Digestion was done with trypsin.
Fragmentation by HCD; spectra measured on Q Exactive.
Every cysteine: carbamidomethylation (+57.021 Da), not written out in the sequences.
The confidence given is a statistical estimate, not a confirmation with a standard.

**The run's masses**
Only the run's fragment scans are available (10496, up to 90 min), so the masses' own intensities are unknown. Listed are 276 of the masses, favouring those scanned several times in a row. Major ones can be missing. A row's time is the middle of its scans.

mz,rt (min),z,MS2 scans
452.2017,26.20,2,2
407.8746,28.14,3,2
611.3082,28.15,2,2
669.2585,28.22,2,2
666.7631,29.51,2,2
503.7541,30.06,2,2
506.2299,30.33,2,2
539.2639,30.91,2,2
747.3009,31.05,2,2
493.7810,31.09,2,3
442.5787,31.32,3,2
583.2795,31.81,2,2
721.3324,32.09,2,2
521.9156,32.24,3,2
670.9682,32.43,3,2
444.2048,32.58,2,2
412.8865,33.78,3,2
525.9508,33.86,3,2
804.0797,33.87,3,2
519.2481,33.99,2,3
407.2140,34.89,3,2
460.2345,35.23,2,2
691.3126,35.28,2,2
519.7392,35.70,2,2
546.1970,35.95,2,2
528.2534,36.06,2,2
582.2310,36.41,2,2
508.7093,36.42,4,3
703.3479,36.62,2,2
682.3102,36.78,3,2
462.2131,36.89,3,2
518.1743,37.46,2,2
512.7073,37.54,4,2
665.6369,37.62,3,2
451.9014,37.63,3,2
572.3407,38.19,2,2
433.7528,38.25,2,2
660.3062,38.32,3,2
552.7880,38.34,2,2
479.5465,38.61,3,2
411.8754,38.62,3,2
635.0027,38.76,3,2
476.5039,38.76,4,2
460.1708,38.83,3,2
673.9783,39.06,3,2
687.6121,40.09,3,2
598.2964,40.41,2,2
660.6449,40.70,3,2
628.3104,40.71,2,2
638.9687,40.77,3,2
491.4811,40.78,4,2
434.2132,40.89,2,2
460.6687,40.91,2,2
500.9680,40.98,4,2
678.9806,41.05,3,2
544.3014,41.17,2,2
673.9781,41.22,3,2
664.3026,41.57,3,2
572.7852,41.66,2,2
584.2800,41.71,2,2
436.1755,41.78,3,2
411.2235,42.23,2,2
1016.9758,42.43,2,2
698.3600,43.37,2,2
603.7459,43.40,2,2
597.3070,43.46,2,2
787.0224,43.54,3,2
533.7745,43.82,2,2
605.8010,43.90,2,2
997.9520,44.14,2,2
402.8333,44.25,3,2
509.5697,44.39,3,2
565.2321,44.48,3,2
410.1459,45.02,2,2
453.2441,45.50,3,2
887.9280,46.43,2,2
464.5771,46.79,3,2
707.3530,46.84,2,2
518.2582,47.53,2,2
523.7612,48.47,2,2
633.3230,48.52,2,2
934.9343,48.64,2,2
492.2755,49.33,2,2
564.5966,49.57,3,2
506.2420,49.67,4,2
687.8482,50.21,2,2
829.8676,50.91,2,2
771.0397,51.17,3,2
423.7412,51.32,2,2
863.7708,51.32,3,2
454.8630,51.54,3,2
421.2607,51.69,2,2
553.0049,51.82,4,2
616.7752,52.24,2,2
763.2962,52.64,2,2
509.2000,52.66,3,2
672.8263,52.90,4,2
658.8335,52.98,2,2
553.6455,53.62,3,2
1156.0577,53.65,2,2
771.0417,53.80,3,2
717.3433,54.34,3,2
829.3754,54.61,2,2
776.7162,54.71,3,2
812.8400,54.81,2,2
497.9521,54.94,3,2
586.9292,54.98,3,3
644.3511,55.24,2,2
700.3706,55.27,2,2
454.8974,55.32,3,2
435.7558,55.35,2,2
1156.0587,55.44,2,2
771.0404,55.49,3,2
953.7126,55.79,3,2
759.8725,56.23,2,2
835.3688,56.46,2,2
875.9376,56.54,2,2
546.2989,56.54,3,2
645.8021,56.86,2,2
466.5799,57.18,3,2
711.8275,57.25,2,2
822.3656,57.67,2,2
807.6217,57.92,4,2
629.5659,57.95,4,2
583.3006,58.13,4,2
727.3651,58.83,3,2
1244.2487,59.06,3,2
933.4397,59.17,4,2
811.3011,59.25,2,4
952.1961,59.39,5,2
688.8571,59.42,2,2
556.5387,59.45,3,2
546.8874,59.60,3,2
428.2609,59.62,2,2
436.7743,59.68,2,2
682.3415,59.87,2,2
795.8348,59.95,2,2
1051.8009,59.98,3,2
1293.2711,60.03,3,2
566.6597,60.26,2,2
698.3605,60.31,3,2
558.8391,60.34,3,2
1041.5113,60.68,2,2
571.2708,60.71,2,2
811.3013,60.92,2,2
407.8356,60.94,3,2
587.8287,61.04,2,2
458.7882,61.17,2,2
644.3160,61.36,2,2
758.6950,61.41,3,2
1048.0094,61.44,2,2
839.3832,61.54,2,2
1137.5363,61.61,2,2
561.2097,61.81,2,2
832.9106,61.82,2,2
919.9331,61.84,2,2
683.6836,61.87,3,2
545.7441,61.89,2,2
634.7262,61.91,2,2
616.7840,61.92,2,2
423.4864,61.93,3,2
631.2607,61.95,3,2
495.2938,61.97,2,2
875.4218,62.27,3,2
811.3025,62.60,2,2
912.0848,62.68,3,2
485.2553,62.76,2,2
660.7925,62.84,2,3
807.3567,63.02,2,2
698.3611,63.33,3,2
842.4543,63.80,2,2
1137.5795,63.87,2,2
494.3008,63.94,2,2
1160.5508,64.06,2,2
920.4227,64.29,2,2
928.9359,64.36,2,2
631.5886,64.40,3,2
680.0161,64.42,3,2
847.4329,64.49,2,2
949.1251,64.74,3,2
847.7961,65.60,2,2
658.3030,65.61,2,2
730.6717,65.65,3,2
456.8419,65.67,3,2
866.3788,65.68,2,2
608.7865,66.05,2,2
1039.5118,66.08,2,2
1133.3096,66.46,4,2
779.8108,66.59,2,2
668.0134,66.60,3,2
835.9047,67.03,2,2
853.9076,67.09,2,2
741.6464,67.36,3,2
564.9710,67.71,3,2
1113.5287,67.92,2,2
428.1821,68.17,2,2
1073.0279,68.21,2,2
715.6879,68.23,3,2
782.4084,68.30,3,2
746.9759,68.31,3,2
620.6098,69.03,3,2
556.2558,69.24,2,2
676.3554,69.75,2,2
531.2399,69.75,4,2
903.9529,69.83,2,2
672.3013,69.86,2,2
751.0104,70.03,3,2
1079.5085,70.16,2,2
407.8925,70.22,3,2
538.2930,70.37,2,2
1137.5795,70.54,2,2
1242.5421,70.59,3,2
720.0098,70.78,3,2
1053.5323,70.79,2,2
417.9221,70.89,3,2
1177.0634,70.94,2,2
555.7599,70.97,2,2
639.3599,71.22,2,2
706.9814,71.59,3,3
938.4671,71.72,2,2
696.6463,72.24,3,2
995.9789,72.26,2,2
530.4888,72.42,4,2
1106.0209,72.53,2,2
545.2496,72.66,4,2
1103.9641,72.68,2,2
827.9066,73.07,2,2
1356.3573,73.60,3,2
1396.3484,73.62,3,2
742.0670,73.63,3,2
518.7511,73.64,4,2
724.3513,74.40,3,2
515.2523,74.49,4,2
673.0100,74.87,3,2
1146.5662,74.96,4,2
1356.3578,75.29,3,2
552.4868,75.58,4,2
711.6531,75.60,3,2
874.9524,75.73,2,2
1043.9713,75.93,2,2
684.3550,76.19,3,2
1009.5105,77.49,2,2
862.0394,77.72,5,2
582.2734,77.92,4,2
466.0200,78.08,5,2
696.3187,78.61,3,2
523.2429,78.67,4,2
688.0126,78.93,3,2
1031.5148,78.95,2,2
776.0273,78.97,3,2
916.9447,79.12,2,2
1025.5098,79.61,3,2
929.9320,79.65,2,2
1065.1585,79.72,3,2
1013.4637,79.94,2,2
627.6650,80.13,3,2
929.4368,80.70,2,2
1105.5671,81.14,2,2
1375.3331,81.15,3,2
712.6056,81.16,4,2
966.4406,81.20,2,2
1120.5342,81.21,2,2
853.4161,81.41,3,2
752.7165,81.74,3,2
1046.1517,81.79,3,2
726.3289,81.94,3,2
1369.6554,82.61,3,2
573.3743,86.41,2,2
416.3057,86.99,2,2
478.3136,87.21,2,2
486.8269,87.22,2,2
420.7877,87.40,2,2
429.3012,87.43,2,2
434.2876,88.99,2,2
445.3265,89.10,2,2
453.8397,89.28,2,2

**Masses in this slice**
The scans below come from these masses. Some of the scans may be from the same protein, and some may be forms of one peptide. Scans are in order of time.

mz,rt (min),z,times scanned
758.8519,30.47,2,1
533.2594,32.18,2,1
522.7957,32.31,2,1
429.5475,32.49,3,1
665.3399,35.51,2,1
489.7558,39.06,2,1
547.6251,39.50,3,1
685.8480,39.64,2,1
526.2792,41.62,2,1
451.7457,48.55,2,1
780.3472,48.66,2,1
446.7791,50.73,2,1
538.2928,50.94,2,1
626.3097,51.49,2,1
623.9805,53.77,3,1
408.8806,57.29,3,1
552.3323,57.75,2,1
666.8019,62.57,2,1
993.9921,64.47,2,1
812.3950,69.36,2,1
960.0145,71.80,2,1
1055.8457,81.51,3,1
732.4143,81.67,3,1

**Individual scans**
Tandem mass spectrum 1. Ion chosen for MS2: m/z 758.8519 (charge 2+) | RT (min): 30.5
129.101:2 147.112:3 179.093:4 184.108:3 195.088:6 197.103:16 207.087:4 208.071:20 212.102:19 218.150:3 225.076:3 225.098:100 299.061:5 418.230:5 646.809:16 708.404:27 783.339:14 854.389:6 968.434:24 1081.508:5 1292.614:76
Possible peptides: {"SHPNINASYDEAAK": 0.99}
Peak identities:
mz,ion
147.112,y1
218.150,y2
418.230,y4
854.389,y8
968.434,y9
1081.508,y10
1292.614,y12
646.809,y12 2+
225.098,b2
129.101,y1-H2O
207.087,b2-H2O
197.103,a2
184.108,int PN-CO
212.102,int PN

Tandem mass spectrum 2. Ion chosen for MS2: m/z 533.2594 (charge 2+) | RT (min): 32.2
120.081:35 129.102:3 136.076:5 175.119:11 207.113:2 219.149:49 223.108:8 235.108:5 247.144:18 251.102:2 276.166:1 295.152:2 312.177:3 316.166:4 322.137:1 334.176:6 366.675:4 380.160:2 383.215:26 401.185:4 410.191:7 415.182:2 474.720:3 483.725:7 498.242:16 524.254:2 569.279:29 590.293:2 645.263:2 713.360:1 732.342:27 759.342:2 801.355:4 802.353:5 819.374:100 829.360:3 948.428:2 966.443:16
Possible peptides: {"VFSYADAHR": 0.99}
Peak identities:
mz,ion
175.119,y1
312.177,y2
383.215,y3
498.242,y4
569.279,y5
732.342,y6
366.675,y6 2+
819.374,y7
410.191,y7 2+
966.443,y8
483.725,y8 2+
247.144,b2
334.176,b3
295.152,y2-NH3
802.353,y7-NH3
401.185,y7-H2O 2+
948.428,y8-H2O
474.720,y8-H2O 2+
316.166,b3-H2O
219.149,a2
524.254,precursor-H2O 2+
207.113,int FS-CO
223.108,int SY-CO
235.108,int FS
251.102,int SY
322.137,int SYA
120.081,imm(F)
136.076,imm(Y)

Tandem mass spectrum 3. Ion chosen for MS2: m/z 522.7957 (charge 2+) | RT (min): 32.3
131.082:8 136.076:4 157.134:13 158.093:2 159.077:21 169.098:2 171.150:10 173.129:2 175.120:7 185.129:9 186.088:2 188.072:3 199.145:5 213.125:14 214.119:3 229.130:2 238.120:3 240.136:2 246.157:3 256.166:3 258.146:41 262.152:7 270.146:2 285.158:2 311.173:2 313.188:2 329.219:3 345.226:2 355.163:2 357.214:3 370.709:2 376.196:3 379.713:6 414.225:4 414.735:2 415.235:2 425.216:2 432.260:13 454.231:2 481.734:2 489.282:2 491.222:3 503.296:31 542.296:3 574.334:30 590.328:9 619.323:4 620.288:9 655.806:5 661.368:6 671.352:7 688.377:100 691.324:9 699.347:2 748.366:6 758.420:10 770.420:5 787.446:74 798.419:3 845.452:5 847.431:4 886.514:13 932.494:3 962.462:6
Possible peptides: {"SAVVNAASVAR": 0.99}
Peak identities:
mz,ion
175.120,y1
246.157,y2
345.226,y3
432.260,y4
503.296,y5
574.334,y6
688.377,y7
787.446,y8
886.514,y9
159.077,b2
258.146,b3
357.214,b4
542.296,b6
158.093,y1-NH3
229.130,y2-NH3
415.235,y4-NH3
671.352,y7-NH3
770.420,y8-NH3
240.136,b3-H2O
454.231,b5-NH3
131.082,a2
329.219,a4
171.150,int VV-CO
186.088,int NA
199.145,int VV
214.119,int VN
285.158,int VNA
313.188,int VVN

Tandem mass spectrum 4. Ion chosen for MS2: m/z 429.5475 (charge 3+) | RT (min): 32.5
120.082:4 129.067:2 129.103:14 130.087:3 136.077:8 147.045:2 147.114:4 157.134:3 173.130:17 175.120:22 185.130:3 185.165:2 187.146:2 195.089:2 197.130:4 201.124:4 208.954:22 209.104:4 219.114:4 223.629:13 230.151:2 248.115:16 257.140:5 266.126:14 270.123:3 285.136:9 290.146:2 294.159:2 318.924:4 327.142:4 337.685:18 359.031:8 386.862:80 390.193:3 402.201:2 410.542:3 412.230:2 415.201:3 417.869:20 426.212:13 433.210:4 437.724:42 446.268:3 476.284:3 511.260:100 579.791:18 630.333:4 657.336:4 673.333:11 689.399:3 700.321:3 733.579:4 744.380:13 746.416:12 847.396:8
Possible peptides: {"GAHFAELDRDR": 0.99}
Peak identities:
mz,ion
175.120,y1
290.146,y2
223.629,y3 2+
337.685,y5 2+
437.724,y7 2+
511.260,y8 2+
579.791,y9 2+
386.862,y9 3+
410.542,y10 3+
129.067,b2
266.126,b3
657.336,y5-NH3
248.115,b3-H2O
209.104,int AH
219.114,int FA
257.140,int HF-CO
285.136,int HF
120.082,imm(F)

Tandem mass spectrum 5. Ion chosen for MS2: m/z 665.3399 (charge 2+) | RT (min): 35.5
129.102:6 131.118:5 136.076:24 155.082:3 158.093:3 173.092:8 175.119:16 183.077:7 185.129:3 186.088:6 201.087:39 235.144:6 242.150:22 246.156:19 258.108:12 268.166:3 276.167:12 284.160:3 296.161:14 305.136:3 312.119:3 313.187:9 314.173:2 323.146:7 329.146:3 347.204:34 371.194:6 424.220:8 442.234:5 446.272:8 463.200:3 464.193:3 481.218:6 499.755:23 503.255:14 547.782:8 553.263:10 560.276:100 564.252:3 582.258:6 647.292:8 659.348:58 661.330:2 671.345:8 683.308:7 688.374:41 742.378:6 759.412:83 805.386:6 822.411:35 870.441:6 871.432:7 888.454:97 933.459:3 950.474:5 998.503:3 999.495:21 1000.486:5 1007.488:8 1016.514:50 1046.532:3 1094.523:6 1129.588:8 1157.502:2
Possible peptides: {"EALQEAQNVATR": 0.99}
Peak identities:
mz,ion
175.119,y1
276.167,y2
347.204,y3
446.272,y4
688.374,y6
759.412,y7
888.454,y8
1016.514,y9
1129.588,y10
201.087,b2
314.173,b3
442.234,b4
158.093,y1-NH3
671.345,y6-NH3
742.378,y7-NH3
870.441,y8-H2O
871.432,y8-NH3
998.503,y9-H2O
999.495,y9-NH3
499.755,y9-H2O 2+
183.077,b2-H2O
296.161,b3-H2O
424.220,b4-H2O
553.263,b5-H2O
173.092,a2
185.129,int AL
242.150,int LQ
258.108,int QE
313.187,int ALQ
329.146,int QEA
371.194,int LQE

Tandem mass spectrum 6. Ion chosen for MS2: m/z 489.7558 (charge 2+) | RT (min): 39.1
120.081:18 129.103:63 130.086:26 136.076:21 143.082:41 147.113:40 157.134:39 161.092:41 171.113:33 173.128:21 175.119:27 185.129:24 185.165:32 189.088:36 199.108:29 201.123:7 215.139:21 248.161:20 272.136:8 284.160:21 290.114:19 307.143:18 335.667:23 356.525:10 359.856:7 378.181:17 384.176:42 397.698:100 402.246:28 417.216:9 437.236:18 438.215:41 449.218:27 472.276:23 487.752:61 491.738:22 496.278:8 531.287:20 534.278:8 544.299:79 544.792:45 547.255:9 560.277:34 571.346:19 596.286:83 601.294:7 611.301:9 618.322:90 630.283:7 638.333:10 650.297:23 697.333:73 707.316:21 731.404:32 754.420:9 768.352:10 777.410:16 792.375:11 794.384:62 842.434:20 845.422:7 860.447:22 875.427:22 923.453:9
Possible peptides: {"LAPTFAACK": 0.99}
Peak identities:
mz,ion
147.113,y1
307.143,y2
378.181,y3
449.218,y4
596.286,y5
697.333,y6
794.384,y7
397.698,y7 2+
185.129,b2
129.103,y1-H2O
130.086,y1-NH3
290.114,y2-NH3
157.134,a2
417.216,int APTF
120.081,imm(F)

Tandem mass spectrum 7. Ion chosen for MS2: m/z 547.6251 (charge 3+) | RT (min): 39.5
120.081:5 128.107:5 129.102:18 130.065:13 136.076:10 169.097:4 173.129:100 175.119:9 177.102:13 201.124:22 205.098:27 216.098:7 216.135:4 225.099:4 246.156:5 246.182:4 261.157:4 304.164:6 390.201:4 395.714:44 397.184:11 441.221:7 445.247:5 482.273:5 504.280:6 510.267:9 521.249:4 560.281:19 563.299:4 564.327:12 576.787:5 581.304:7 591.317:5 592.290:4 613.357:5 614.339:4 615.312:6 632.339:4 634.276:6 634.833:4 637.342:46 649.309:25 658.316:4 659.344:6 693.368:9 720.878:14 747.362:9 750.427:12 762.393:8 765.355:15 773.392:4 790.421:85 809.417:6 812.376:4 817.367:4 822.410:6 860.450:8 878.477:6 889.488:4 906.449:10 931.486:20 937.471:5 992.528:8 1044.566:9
Possible peptides: {"TVTASHIALDQGNSKV": 0.99}
Peak identities:
mz,ion
246.182,y2
504.280,y5
632.339,y6
747.362,y7
860.450,y8
931.486,y9
1044.566,y10
591.317,y11 2+
634.833,y12 2+
720.878,y14 2+
201.124,b2
762.393,b15 2+
615.312,y6-NH3
173.129,a2
397.184,int TASH

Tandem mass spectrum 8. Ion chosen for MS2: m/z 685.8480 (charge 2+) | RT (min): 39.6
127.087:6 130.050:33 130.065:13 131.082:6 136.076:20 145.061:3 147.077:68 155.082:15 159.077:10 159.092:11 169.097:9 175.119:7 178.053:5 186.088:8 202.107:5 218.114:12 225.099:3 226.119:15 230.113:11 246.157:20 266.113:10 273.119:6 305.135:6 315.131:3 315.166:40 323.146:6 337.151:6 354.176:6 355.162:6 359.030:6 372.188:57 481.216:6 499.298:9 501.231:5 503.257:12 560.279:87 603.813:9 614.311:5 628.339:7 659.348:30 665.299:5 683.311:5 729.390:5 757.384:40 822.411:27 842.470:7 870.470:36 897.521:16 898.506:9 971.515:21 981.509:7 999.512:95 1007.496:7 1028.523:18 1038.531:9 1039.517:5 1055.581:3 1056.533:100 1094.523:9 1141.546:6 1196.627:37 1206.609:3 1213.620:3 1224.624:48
Possible peptides: {"SAAIREELEGPAQ": 0.99}
Peak identities:
mz,ion
147.077,y1
218.114,y2
315.166,y3
372.188,y4
501.231,y5
614.311,y6
159.077,b2
230.113,b3
499.298,b5
628.339,b6
757.384,b7
870.470,b8
999.512,b9
1056.533,b10
1224.624,b12
130.050,y1-NH3
354.176,y4-H2O
355.162,y4-NH3
981.509,b9-H2O
1038.531,b10-H2O
1206.609,b12-H2O
603.813,b12-H2O 2+
131.082,a2
729.390,a7
842.470,a8
971.515,a9
1196.627,a12
127.087,int GP-CO
155.082,int GP
169.097,int PA
226.119,int GPA

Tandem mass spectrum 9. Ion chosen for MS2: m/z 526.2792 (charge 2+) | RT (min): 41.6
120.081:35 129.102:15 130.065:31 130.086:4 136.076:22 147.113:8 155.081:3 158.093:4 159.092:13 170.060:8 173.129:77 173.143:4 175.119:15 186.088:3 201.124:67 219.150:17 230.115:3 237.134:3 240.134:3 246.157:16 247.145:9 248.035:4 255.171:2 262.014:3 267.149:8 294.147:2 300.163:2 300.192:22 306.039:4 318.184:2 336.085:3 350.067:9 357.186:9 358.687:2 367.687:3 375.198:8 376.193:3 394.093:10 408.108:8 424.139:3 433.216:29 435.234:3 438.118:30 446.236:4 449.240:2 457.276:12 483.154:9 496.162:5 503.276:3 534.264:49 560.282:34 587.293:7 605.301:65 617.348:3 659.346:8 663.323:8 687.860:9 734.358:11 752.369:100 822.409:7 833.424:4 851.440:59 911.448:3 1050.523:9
Possible peptides: {"SIVFATGGSGR": 0.99}
Peak identities:
mz,ion
175.119,y1
376.193,y4
433.216,y5
534.264,y6
605.301,y7
752.369,y8
851.440,y9
201.124,b2
300.192,b3
158.093,y1-NH3
587.293,y7-H2O
294.147,y7-H2O 2+
734.358,y8-H2O
367.687,y8-H2O 2+
833.424,y9-H2O
173.129,a2
219.150,int VF-CO
230.115,int ATG
247.145,int VF
318.184,int VFA
120.081,imm(F)

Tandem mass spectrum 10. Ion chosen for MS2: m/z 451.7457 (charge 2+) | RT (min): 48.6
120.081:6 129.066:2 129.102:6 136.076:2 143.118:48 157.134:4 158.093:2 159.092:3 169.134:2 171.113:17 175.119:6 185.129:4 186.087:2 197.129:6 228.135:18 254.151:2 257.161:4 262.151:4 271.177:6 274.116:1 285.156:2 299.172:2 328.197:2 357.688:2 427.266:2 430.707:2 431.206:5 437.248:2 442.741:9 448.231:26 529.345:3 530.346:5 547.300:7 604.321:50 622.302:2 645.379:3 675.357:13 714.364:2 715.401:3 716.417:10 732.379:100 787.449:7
Possible peptides: {"GLGAGVWSR": 0.99}
Peak identities:
mz,ion
175.119,y1
262.151,y2
448.231,y3
547.300,y4
604.321,y5
675.357,y6
732.379,y7
171.113,b2
228.135,b3
299.172,b4
158.093,y1-NH3
431.206,y3-NH3
714.364,y7-H2O
357.688,y7-H2O 2+
437.248,b6-H2O
143.118,a2
271.177,a4
442.741,precursor-H2O 2+
129.066,int GA
186.087,int GAG
285.156,int GAGV
159.092,imm(W)

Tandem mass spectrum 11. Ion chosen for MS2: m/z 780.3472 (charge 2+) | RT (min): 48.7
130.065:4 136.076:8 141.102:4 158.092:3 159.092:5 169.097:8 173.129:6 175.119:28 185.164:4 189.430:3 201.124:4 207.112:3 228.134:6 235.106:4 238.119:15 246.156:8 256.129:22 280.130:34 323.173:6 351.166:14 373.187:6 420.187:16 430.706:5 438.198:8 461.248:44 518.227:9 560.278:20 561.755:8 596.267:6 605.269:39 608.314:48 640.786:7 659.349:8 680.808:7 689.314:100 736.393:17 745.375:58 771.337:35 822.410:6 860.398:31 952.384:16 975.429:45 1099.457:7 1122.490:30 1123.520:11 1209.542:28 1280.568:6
Possible peptides: {"[-17.0265]-QAPASFDDHFSQAR": 0.99}
Peak identities:
mz,ion
175.119,y1
246.156,y2
461.248,y4
608.314,y5
745.375,y6
860.398,y7
430.706,y7 2+
975.429,y8
1122.490,y9
561.755,y9 2+
1209.542,y10
605.269,y10 2+
1280.568,y11
640.786,y11 2+
689.314,y12 2+
280.130,b3
351.166,b4
438.198,b5
952.384,b9
1099.457,b10
158.092,y1-NH3
596.267,y10-H2O 2+
680.808,y12-NH3 2+
420.187,b5-H2O
323.173,a4
771.337,precursor-H2O 2+
141.102,int AP-CO
169.097,int AP
207.112,int SF-CO
235.106,int SF
238.119,int PAS-H2O
256.129,int PAS
518.227,int PASFD

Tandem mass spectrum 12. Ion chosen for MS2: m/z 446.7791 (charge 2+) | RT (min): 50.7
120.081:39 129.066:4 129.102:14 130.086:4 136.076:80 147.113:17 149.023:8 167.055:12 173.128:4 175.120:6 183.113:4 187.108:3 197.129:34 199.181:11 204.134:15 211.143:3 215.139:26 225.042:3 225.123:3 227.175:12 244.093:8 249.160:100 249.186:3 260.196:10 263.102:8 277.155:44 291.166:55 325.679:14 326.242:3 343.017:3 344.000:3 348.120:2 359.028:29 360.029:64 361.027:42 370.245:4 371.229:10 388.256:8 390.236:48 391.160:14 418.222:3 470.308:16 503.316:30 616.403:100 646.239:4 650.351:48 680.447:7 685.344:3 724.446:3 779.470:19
Possible peptides: {"LYIIVSGK": 0.99}
Peak identities:
mz,ion
147.113,y1
204.134,y2
291.166,y3
616.403,y6
779.470,y7
277.155,b2
390.236,b3
129.102,y1-H2O
130.086,y1-NH3
187.108,y2-NH3
249.160,a2
199.181,int II-CO
227.175,int II
326.242,int IIV
136.076,imm(Y)

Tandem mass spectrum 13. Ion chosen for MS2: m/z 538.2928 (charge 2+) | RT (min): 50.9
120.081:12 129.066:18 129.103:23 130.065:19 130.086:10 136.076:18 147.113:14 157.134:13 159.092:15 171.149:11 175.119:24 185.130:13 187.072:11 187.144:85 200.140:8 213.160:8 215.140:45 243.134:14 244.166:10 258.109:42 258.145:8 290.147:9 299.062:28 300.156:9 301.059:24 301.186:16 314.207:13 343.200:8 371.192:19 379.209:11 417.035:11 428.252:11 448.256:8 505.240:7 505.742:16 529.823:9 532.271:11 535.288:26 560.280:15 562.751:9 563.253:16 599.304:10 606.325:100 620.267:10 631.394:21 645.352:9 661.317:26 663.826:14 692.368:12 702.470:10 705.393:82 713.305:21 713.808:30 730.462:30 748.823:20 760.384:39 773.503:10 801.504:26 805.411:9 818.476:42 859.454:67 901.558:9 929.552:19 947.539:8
Possible peptides: {"AGELVASFGPK": 0.99}
Peak identities:
mz,ion
147.113,y1
244.166,y2
301.186,y3
448.256,y4
535.288,y5
606.325,y6
705.393,y7
818.476,y8
129.066,b2
258.109,b3
371.192,b4
129.103,y1-H2O
130.086,y1-NH3
343.200,a4
258.145,int VAS
300.156,int GEL
120.081,imm(F)

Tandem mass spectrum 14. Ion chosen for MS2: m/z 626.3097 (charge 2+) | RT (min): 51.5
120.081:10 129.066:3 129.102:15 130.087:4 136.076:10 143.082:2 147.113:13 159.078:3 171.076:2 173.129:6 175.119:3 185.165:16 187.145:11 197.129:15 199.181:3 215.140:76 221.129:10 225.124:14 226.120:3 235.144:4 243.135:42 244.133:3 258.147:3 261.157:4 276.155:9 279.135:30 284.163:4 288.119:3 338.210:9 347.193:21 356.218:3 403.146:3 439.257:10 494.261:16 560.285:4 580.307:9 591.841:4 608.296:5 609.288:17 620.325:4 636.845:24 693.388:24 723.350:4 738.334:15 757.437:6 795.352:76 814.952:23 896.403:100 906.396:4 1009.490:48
Possible peptides: {"ELLTGEDFAEK": 0.99}
Peak identities:
mz,ion
147.113,y1
276.155,y2
347.193,y3
494.261,y4
609.288,y5
738.334,y6
795.352,y7
896.403,y8
1009.490,y9
243.135,b2
356.218,b3
129.102,y1-H2O
130.087,y1-NH3
258.147,y2-H2O
225.124,b2-H2O
338.210,b3-H2O
439.257,b4-H2O
215.140,a2
159.078,int TG
288.119,int TGE
403.146,int TGED
120.081,imm(F)

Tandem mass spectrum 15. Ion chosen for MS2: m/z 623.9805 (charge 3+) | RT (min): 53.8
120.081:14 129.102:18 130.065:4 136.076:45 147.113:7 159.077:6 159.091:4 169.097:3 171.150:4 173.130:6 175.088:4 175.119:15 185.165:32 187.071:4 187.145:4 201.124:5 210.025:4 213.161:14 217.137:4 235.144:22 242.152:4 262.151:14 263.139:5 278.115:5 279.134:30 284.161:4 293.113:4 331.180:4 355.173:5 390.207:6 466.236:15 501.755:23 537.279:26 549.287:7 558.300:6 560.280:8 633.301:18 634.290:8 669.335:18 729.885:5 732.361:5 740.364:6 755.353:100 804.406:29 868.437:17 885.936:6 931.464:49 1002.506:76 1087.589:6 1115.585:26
Possible peptides: {"VYARPGTADAIMSFQSR": 0.99}
Peak identities:
mz,ion
175.119,y1
262.151,y2
390.207,y3
537.279,y4
755.353,y6
868.437,y7
804.406,y15 2+
885.936,y16 2+
263.139,b2
931.464,b9
466.236,b9 2+
1002.506,b10
501.755,b10 2+
1115.585,b11
558.300,b11 2+
633.301,y12-H2O 2+
549.287,b11-H2O 2+
732.361,b14-NH3 2+
235.144,a2
1087.589,a11
159.077,int GT
187.071,int AD
120.081,imm(F)
136.076,imm(Y)

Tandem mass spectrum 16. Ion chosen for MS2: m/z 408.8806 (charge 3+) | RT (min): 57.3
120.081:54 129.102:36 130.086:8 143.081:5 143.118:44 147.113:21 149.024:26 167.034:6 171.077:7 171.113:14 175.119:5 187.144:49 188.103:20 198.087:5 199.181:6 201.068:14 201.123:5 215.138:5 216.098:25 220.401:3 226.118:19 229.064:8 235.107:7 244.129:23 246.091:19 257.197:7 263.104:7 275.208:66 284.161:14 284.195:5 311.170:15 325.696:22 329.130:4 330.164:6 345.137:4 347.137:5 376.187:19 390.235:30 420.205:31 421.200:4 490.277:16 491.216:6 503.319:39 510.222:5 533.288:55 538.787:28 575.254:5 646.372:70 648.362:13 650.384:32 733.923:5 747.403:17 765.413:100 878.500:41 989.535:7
Possible peptides: {"MNTLDFLDKK": 0.99}
Peak identities:
mz,ion
147.113,y1
275.208,y2
390.235,y3
503.319,y4
650.384,y5
325.696,y5 2+
765.413,y6
878.500,y7
490.277,y8 2+
246.091,b2
347.137,b3
575.254,b5
129.102,y1-H2O
130.086,y1-NH3
257.197,y2-H2O
747.403,y6-H2O
538.787,y9-NH3 2+
229.064,b2-NH3
329.130,b3-H2O
187.144,int TL-CO
188.103,int NT-CO
198.087,int NT-H2O
215.138,int TL
216.098,int NT
235.107,int DF-CO
244.129,int DK
263.104,int DF
330.164,int TLD
376.187,int LDF
491.216,int DFLD
120.081,imm(F)

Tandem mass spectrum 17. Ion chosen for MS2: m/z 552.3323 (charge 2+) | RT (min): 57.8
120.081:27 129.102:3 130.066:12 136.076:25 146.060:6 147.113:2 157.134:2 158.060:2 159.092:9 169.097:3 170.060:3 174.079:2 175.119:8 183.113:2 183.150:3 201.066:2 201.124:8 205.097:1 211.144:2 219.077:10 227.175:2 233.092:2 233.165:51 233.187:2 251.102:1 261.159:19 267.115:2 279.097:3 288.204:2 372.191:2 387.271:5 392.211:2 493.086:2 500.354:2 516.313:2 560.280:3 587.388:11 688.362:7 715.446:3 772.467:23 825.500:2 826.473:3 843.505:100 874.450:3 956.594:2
Possible peptides: {"FIAGQSLLVR": 0.99}
Peak identities:
mz,ion
175.119,y1
387.271,y3
500.354,y4
587.388,y5
715.446,y6
772.467,y7
843.505,y8
956.594,y9
261.159,b2
825.500,y8-H2O
826.473,y8-NH3
233.165,a2
183.113,int SL-H2O
201.124,int SL
227.175,int LL
120.081,imm(F)

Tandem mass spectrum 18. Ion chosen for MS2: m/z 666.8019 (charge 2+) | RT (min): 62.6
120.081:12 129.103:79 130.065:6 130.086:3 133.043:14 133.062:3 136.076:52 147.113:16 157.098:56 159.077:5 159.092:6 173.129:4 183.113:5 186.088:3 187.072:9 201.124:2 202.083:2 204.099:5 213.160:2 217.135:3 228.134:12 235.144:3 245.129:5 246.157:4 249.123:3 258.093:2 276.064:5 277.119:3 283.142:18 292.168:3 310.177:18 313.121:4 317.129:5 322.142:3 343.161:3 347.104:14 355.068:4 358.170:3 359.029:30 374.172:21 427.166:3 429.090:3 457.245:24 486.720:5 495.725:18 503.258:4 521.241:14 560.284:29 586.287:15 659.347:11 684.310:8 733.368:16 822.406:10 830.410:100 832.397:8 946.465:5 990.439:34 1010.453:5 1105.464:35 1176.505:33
Possible peptides: {"GVADCPFEFYK": 0.99}
Peak identities:
mz,ion
147.113,y1
310.177,y2
457.245,y3
586.287,y4
830.410,y6
990.439,y7
495.725,y7 2+
1105.464,y8
1176.505,y9
157.098,b2
228.134,b3
343.161,b4
130.086,y1-NH3
292.168,y2-H2O
486.720,y7-H2O 2+
129.103,a2
159.077,int AD-CO
187.072,int AD
217.135,int PF-CO
245.129,int PF
249.123,int FE-CO
258.093,int CP
276.064,int DC
277.119,int FE
347.104,int ADC
374.172,int PFE
521.241,int PFEF
120.081,imm(F)
133.043,imm(C(cam))
136.076,imm(Y)

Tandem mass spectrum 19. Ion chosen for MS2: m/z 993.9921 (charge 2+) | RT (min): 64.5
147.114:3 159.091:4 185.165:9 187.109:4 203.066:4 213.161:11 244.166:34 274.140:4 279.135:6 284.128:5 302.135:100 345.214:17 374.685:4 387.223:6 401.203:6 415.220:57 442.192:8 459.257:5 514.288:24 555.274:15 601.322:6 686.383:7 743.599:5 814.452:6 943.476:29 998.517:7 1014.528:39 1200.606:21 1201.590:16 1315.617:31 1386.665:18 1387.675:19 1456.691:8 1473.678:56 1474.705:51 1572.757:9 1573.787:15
Possible peptides: {"SDVLVSADWAEQNLNTPK": 0.99}
Peak identities:
mz,ion
147.114,y1
244.166,y2
345.214,y3
459.257,y4
686.383,y6
814.452,y7
943.476,y8
1014.528,y9
1200.606,y10
1315.617,y11
1386.665,y12
1473.678,y13
1572.757,y14
203.066,b2
302.135,b3
415.220,b4
514.288,b5
601.322,b6
1456.691,y13-NH3
284.128,b3-H2O
274.140,a3
387.223,a4
185.165,int VL-CO
187.109,int VS
213.161,int VL
159.091,imm(W)
1387.675,y12 13C

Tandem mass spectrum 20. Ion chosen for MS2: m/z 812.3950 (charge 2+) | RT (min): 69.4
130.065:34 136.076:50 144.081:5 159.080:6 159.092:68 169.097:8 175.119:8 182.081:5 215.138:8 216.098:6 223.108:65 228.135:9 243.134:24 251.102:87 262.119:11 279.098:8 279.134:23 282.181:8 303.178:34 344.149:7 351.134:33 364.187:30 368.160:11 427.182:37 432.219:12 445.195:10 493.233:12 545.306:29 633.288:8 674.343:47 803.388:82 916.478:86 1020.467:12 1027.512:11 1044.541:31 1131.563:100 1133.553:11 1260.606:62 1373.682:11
Possible peptides: {"SYLESQLEELEQR": 0.99}
Peak identities:
mz,ion
175.119,y1
303.178,y2
432.219,y3
545.306,y4
674.343,y5
803.388,y6
916.478,y7
1044.541,y8
1131.563,y9
1260.606,y10
1373.682,y11
251.102,b2
364.187,b3
493.233,b4
1027.512,y8-NH3
223.108,a2
215.138,int LE-CO
216.098,int SQ
243.134,int LE
136.076,imm(Y)

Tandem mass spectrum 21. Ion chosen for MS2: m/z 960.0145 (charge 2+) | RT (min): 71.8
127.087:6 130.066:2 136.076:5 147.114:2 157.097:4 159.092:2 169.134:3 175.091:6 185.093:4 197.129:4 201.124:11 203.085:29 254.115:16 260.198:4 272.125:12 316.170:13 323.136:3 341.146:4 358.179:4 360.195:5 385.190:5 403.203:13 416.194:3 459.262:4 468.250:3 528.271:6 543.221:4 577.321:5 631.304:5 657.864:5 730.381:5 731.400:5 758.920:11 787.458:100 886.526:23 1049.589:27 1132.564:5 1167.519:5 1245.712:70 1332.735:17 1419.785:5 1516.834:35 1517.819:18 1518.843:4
Possible peptides: {"AMLSPSSPVYVPLTTDLK": 0.99}
Peak identities:
mz,ion
147.114,y1
260.198,y2
577.321,y5
787.458,y7
886.526,y8
1049.589,y9
1245.712,y11
1332.735,y12
1419.785,y13
1516.834,y14
758.920,y14 2+
203.085,b2
316.170,b3
403.203,b4
1132.564,b11
385.190,b4-H2O
175.091,a2
157.097,int SP-CO
169.134,int PV-CO
185.093,int SP
197.129,int PV
201.124,int LS
254.115,int SPS-H2O
272.125,int SPS
360.195,int PVY
459.262,int PVYV
468.250,int PSSPV
528.271,int PLTTD
136.076,imm(Y)

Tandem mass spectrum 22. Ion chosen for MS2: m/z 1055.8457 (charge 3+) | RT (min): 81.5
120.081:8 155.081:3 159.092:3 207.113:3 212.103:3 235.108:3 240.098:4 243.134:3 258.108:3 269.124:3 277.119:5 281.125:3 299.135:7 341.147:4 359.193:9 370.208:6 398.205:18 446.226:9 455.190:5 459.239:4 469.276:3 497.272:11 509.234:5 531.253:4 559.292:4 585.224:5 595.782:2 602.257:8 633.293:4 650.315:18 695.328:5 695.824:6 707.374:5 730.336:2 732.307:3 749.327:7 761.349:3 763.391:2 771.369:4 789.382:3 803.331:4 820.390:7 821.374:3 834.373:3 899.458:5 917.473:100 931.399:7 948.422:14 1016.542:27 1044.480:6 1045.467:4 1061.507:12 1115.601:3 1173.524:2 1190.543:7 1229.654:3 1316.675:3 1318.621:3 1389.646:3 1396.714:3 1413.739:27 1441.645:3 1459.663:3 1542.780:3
Possible peptides: {"NPENFFAQIEQASFEPSNVVPGIGFSPDK": 0.99}
Peak identities:
mz,ion
359.193,y3
446.226,y4
650.315,y6
917.473,y9
459.239,y9 2+
1016.542,y10
1115.601,y11
1229.654,y12
1316.675,y13
1413.739,y14
707.374,y14 2+
1542.780,y15
212.103,b2
341.147,b3
455.190,b4
602.257,b5
749.327,b6
948.422,b8
1061.507,b9
1190.543,b10
1389.646,b12
633.293,y6-NH3
899.458,y9-H2O
1396.714,y14-NH3
803.331,b7-NH3
931.399,b8-NH3
1044.480,b9-NH3
1173.524,b10-NH3
1459.663,b13-NH3
155.081,int PG
207.113,int SF-CO
235.108,int SF
240.098,int EQ-H2O
243.134,int IE
258.108,int EQ
277.119,int FE
281.125,int PSN-H2O
299.135,int PSN
398.205,int PSNV
497.272,int PSNVV
559.292,int PGIGFS
120.081,imm(F)

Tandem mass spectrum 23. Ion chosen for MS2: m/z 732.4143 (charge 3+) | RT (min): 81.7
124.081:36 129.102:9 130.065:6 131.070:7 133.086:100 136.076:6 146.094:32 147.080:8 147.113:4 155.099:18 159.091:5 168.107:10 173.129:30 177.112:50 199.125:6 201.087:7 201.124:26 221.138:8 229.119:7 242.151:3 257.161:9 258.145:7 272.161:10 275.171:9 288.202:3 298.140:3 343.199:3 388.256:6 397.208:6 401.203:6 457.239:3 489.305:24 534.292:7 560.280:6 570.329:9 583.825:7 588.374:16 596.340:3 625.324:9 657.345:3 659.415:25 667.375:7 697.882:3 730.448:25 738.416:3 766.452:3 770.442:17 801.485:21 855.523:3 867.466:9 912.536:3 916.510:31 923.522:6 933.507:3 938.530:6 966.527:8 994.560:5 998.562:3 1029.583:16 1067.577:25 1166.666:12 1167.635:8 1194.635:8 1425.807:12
Possible peptides: {"SIAEAGKLPAEVLDAAAVTIQK": 0.99}
Peak identities:
mz,ion
147.113,y1
275.171,y2
388.256,y3
489.305,y4
588.374,y5
659.415,y6
730.448,y7
801.485,y8
916.510,y9
1425.807,y14
201.124,b2
272.161,b3
401.203,b4
770.442,b8
938.530,b10
1067.577,b11
534.292,b11 2+
583.825,b12 2+
697.882,b14 2+
129.102,y1-H2O
257.161,y2-H2O
258.145,y2-NH3
173.129,a2
201.087,int AE
229.119,int EV
242.151,int IQ
298.140,int PAE
343.199,int TIQ
397.208,int PAEV
625.324,int PAEVLD

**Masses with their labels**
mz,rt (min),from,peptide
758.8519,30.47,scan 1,SHPNINASYDEAAK
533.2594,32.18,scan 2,VFSYADAHR
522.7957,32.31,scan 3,SAVVNAASVAR
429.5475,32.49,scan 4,GAHFAELDRDR
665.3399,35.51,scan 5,EALQEAQNVATR
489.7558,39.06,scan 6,LAPTFAACK
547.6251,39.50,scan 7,TVTASHIALDQGNSKV
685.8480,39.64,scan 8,SAAIREELEGPAQ
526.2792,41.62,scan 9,SIVFATGGSGR
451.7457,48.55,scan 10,GLGAGVWSR
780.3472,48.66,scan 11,[-17.0265]-QAPASFDDHFSQAR
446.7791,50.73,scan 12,LYIIVSGK
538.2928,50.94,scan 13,AGELVASFGPK
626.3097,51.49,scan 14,ELLTGEDFAEK
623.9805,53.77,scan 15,VYARPGTADAIMSFQSR
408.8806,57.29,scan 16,MNTLDFLDKK
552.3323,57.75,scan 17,FIAGQSLLVR
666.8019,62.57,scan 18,GVADCPFEFYK
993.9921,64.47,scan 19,SDVLVSADWAEQNLNTPK
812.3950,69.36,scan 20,SYLESQLEELEQR
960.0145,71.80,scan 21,AMLSPSSPVYVPLTTDLK
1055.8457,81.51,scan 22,NPENFFAQIEQASFEPSNVVPGIGFSPDK
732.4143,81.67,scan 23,SIAEAGKLPAEVLDAAAVTIQK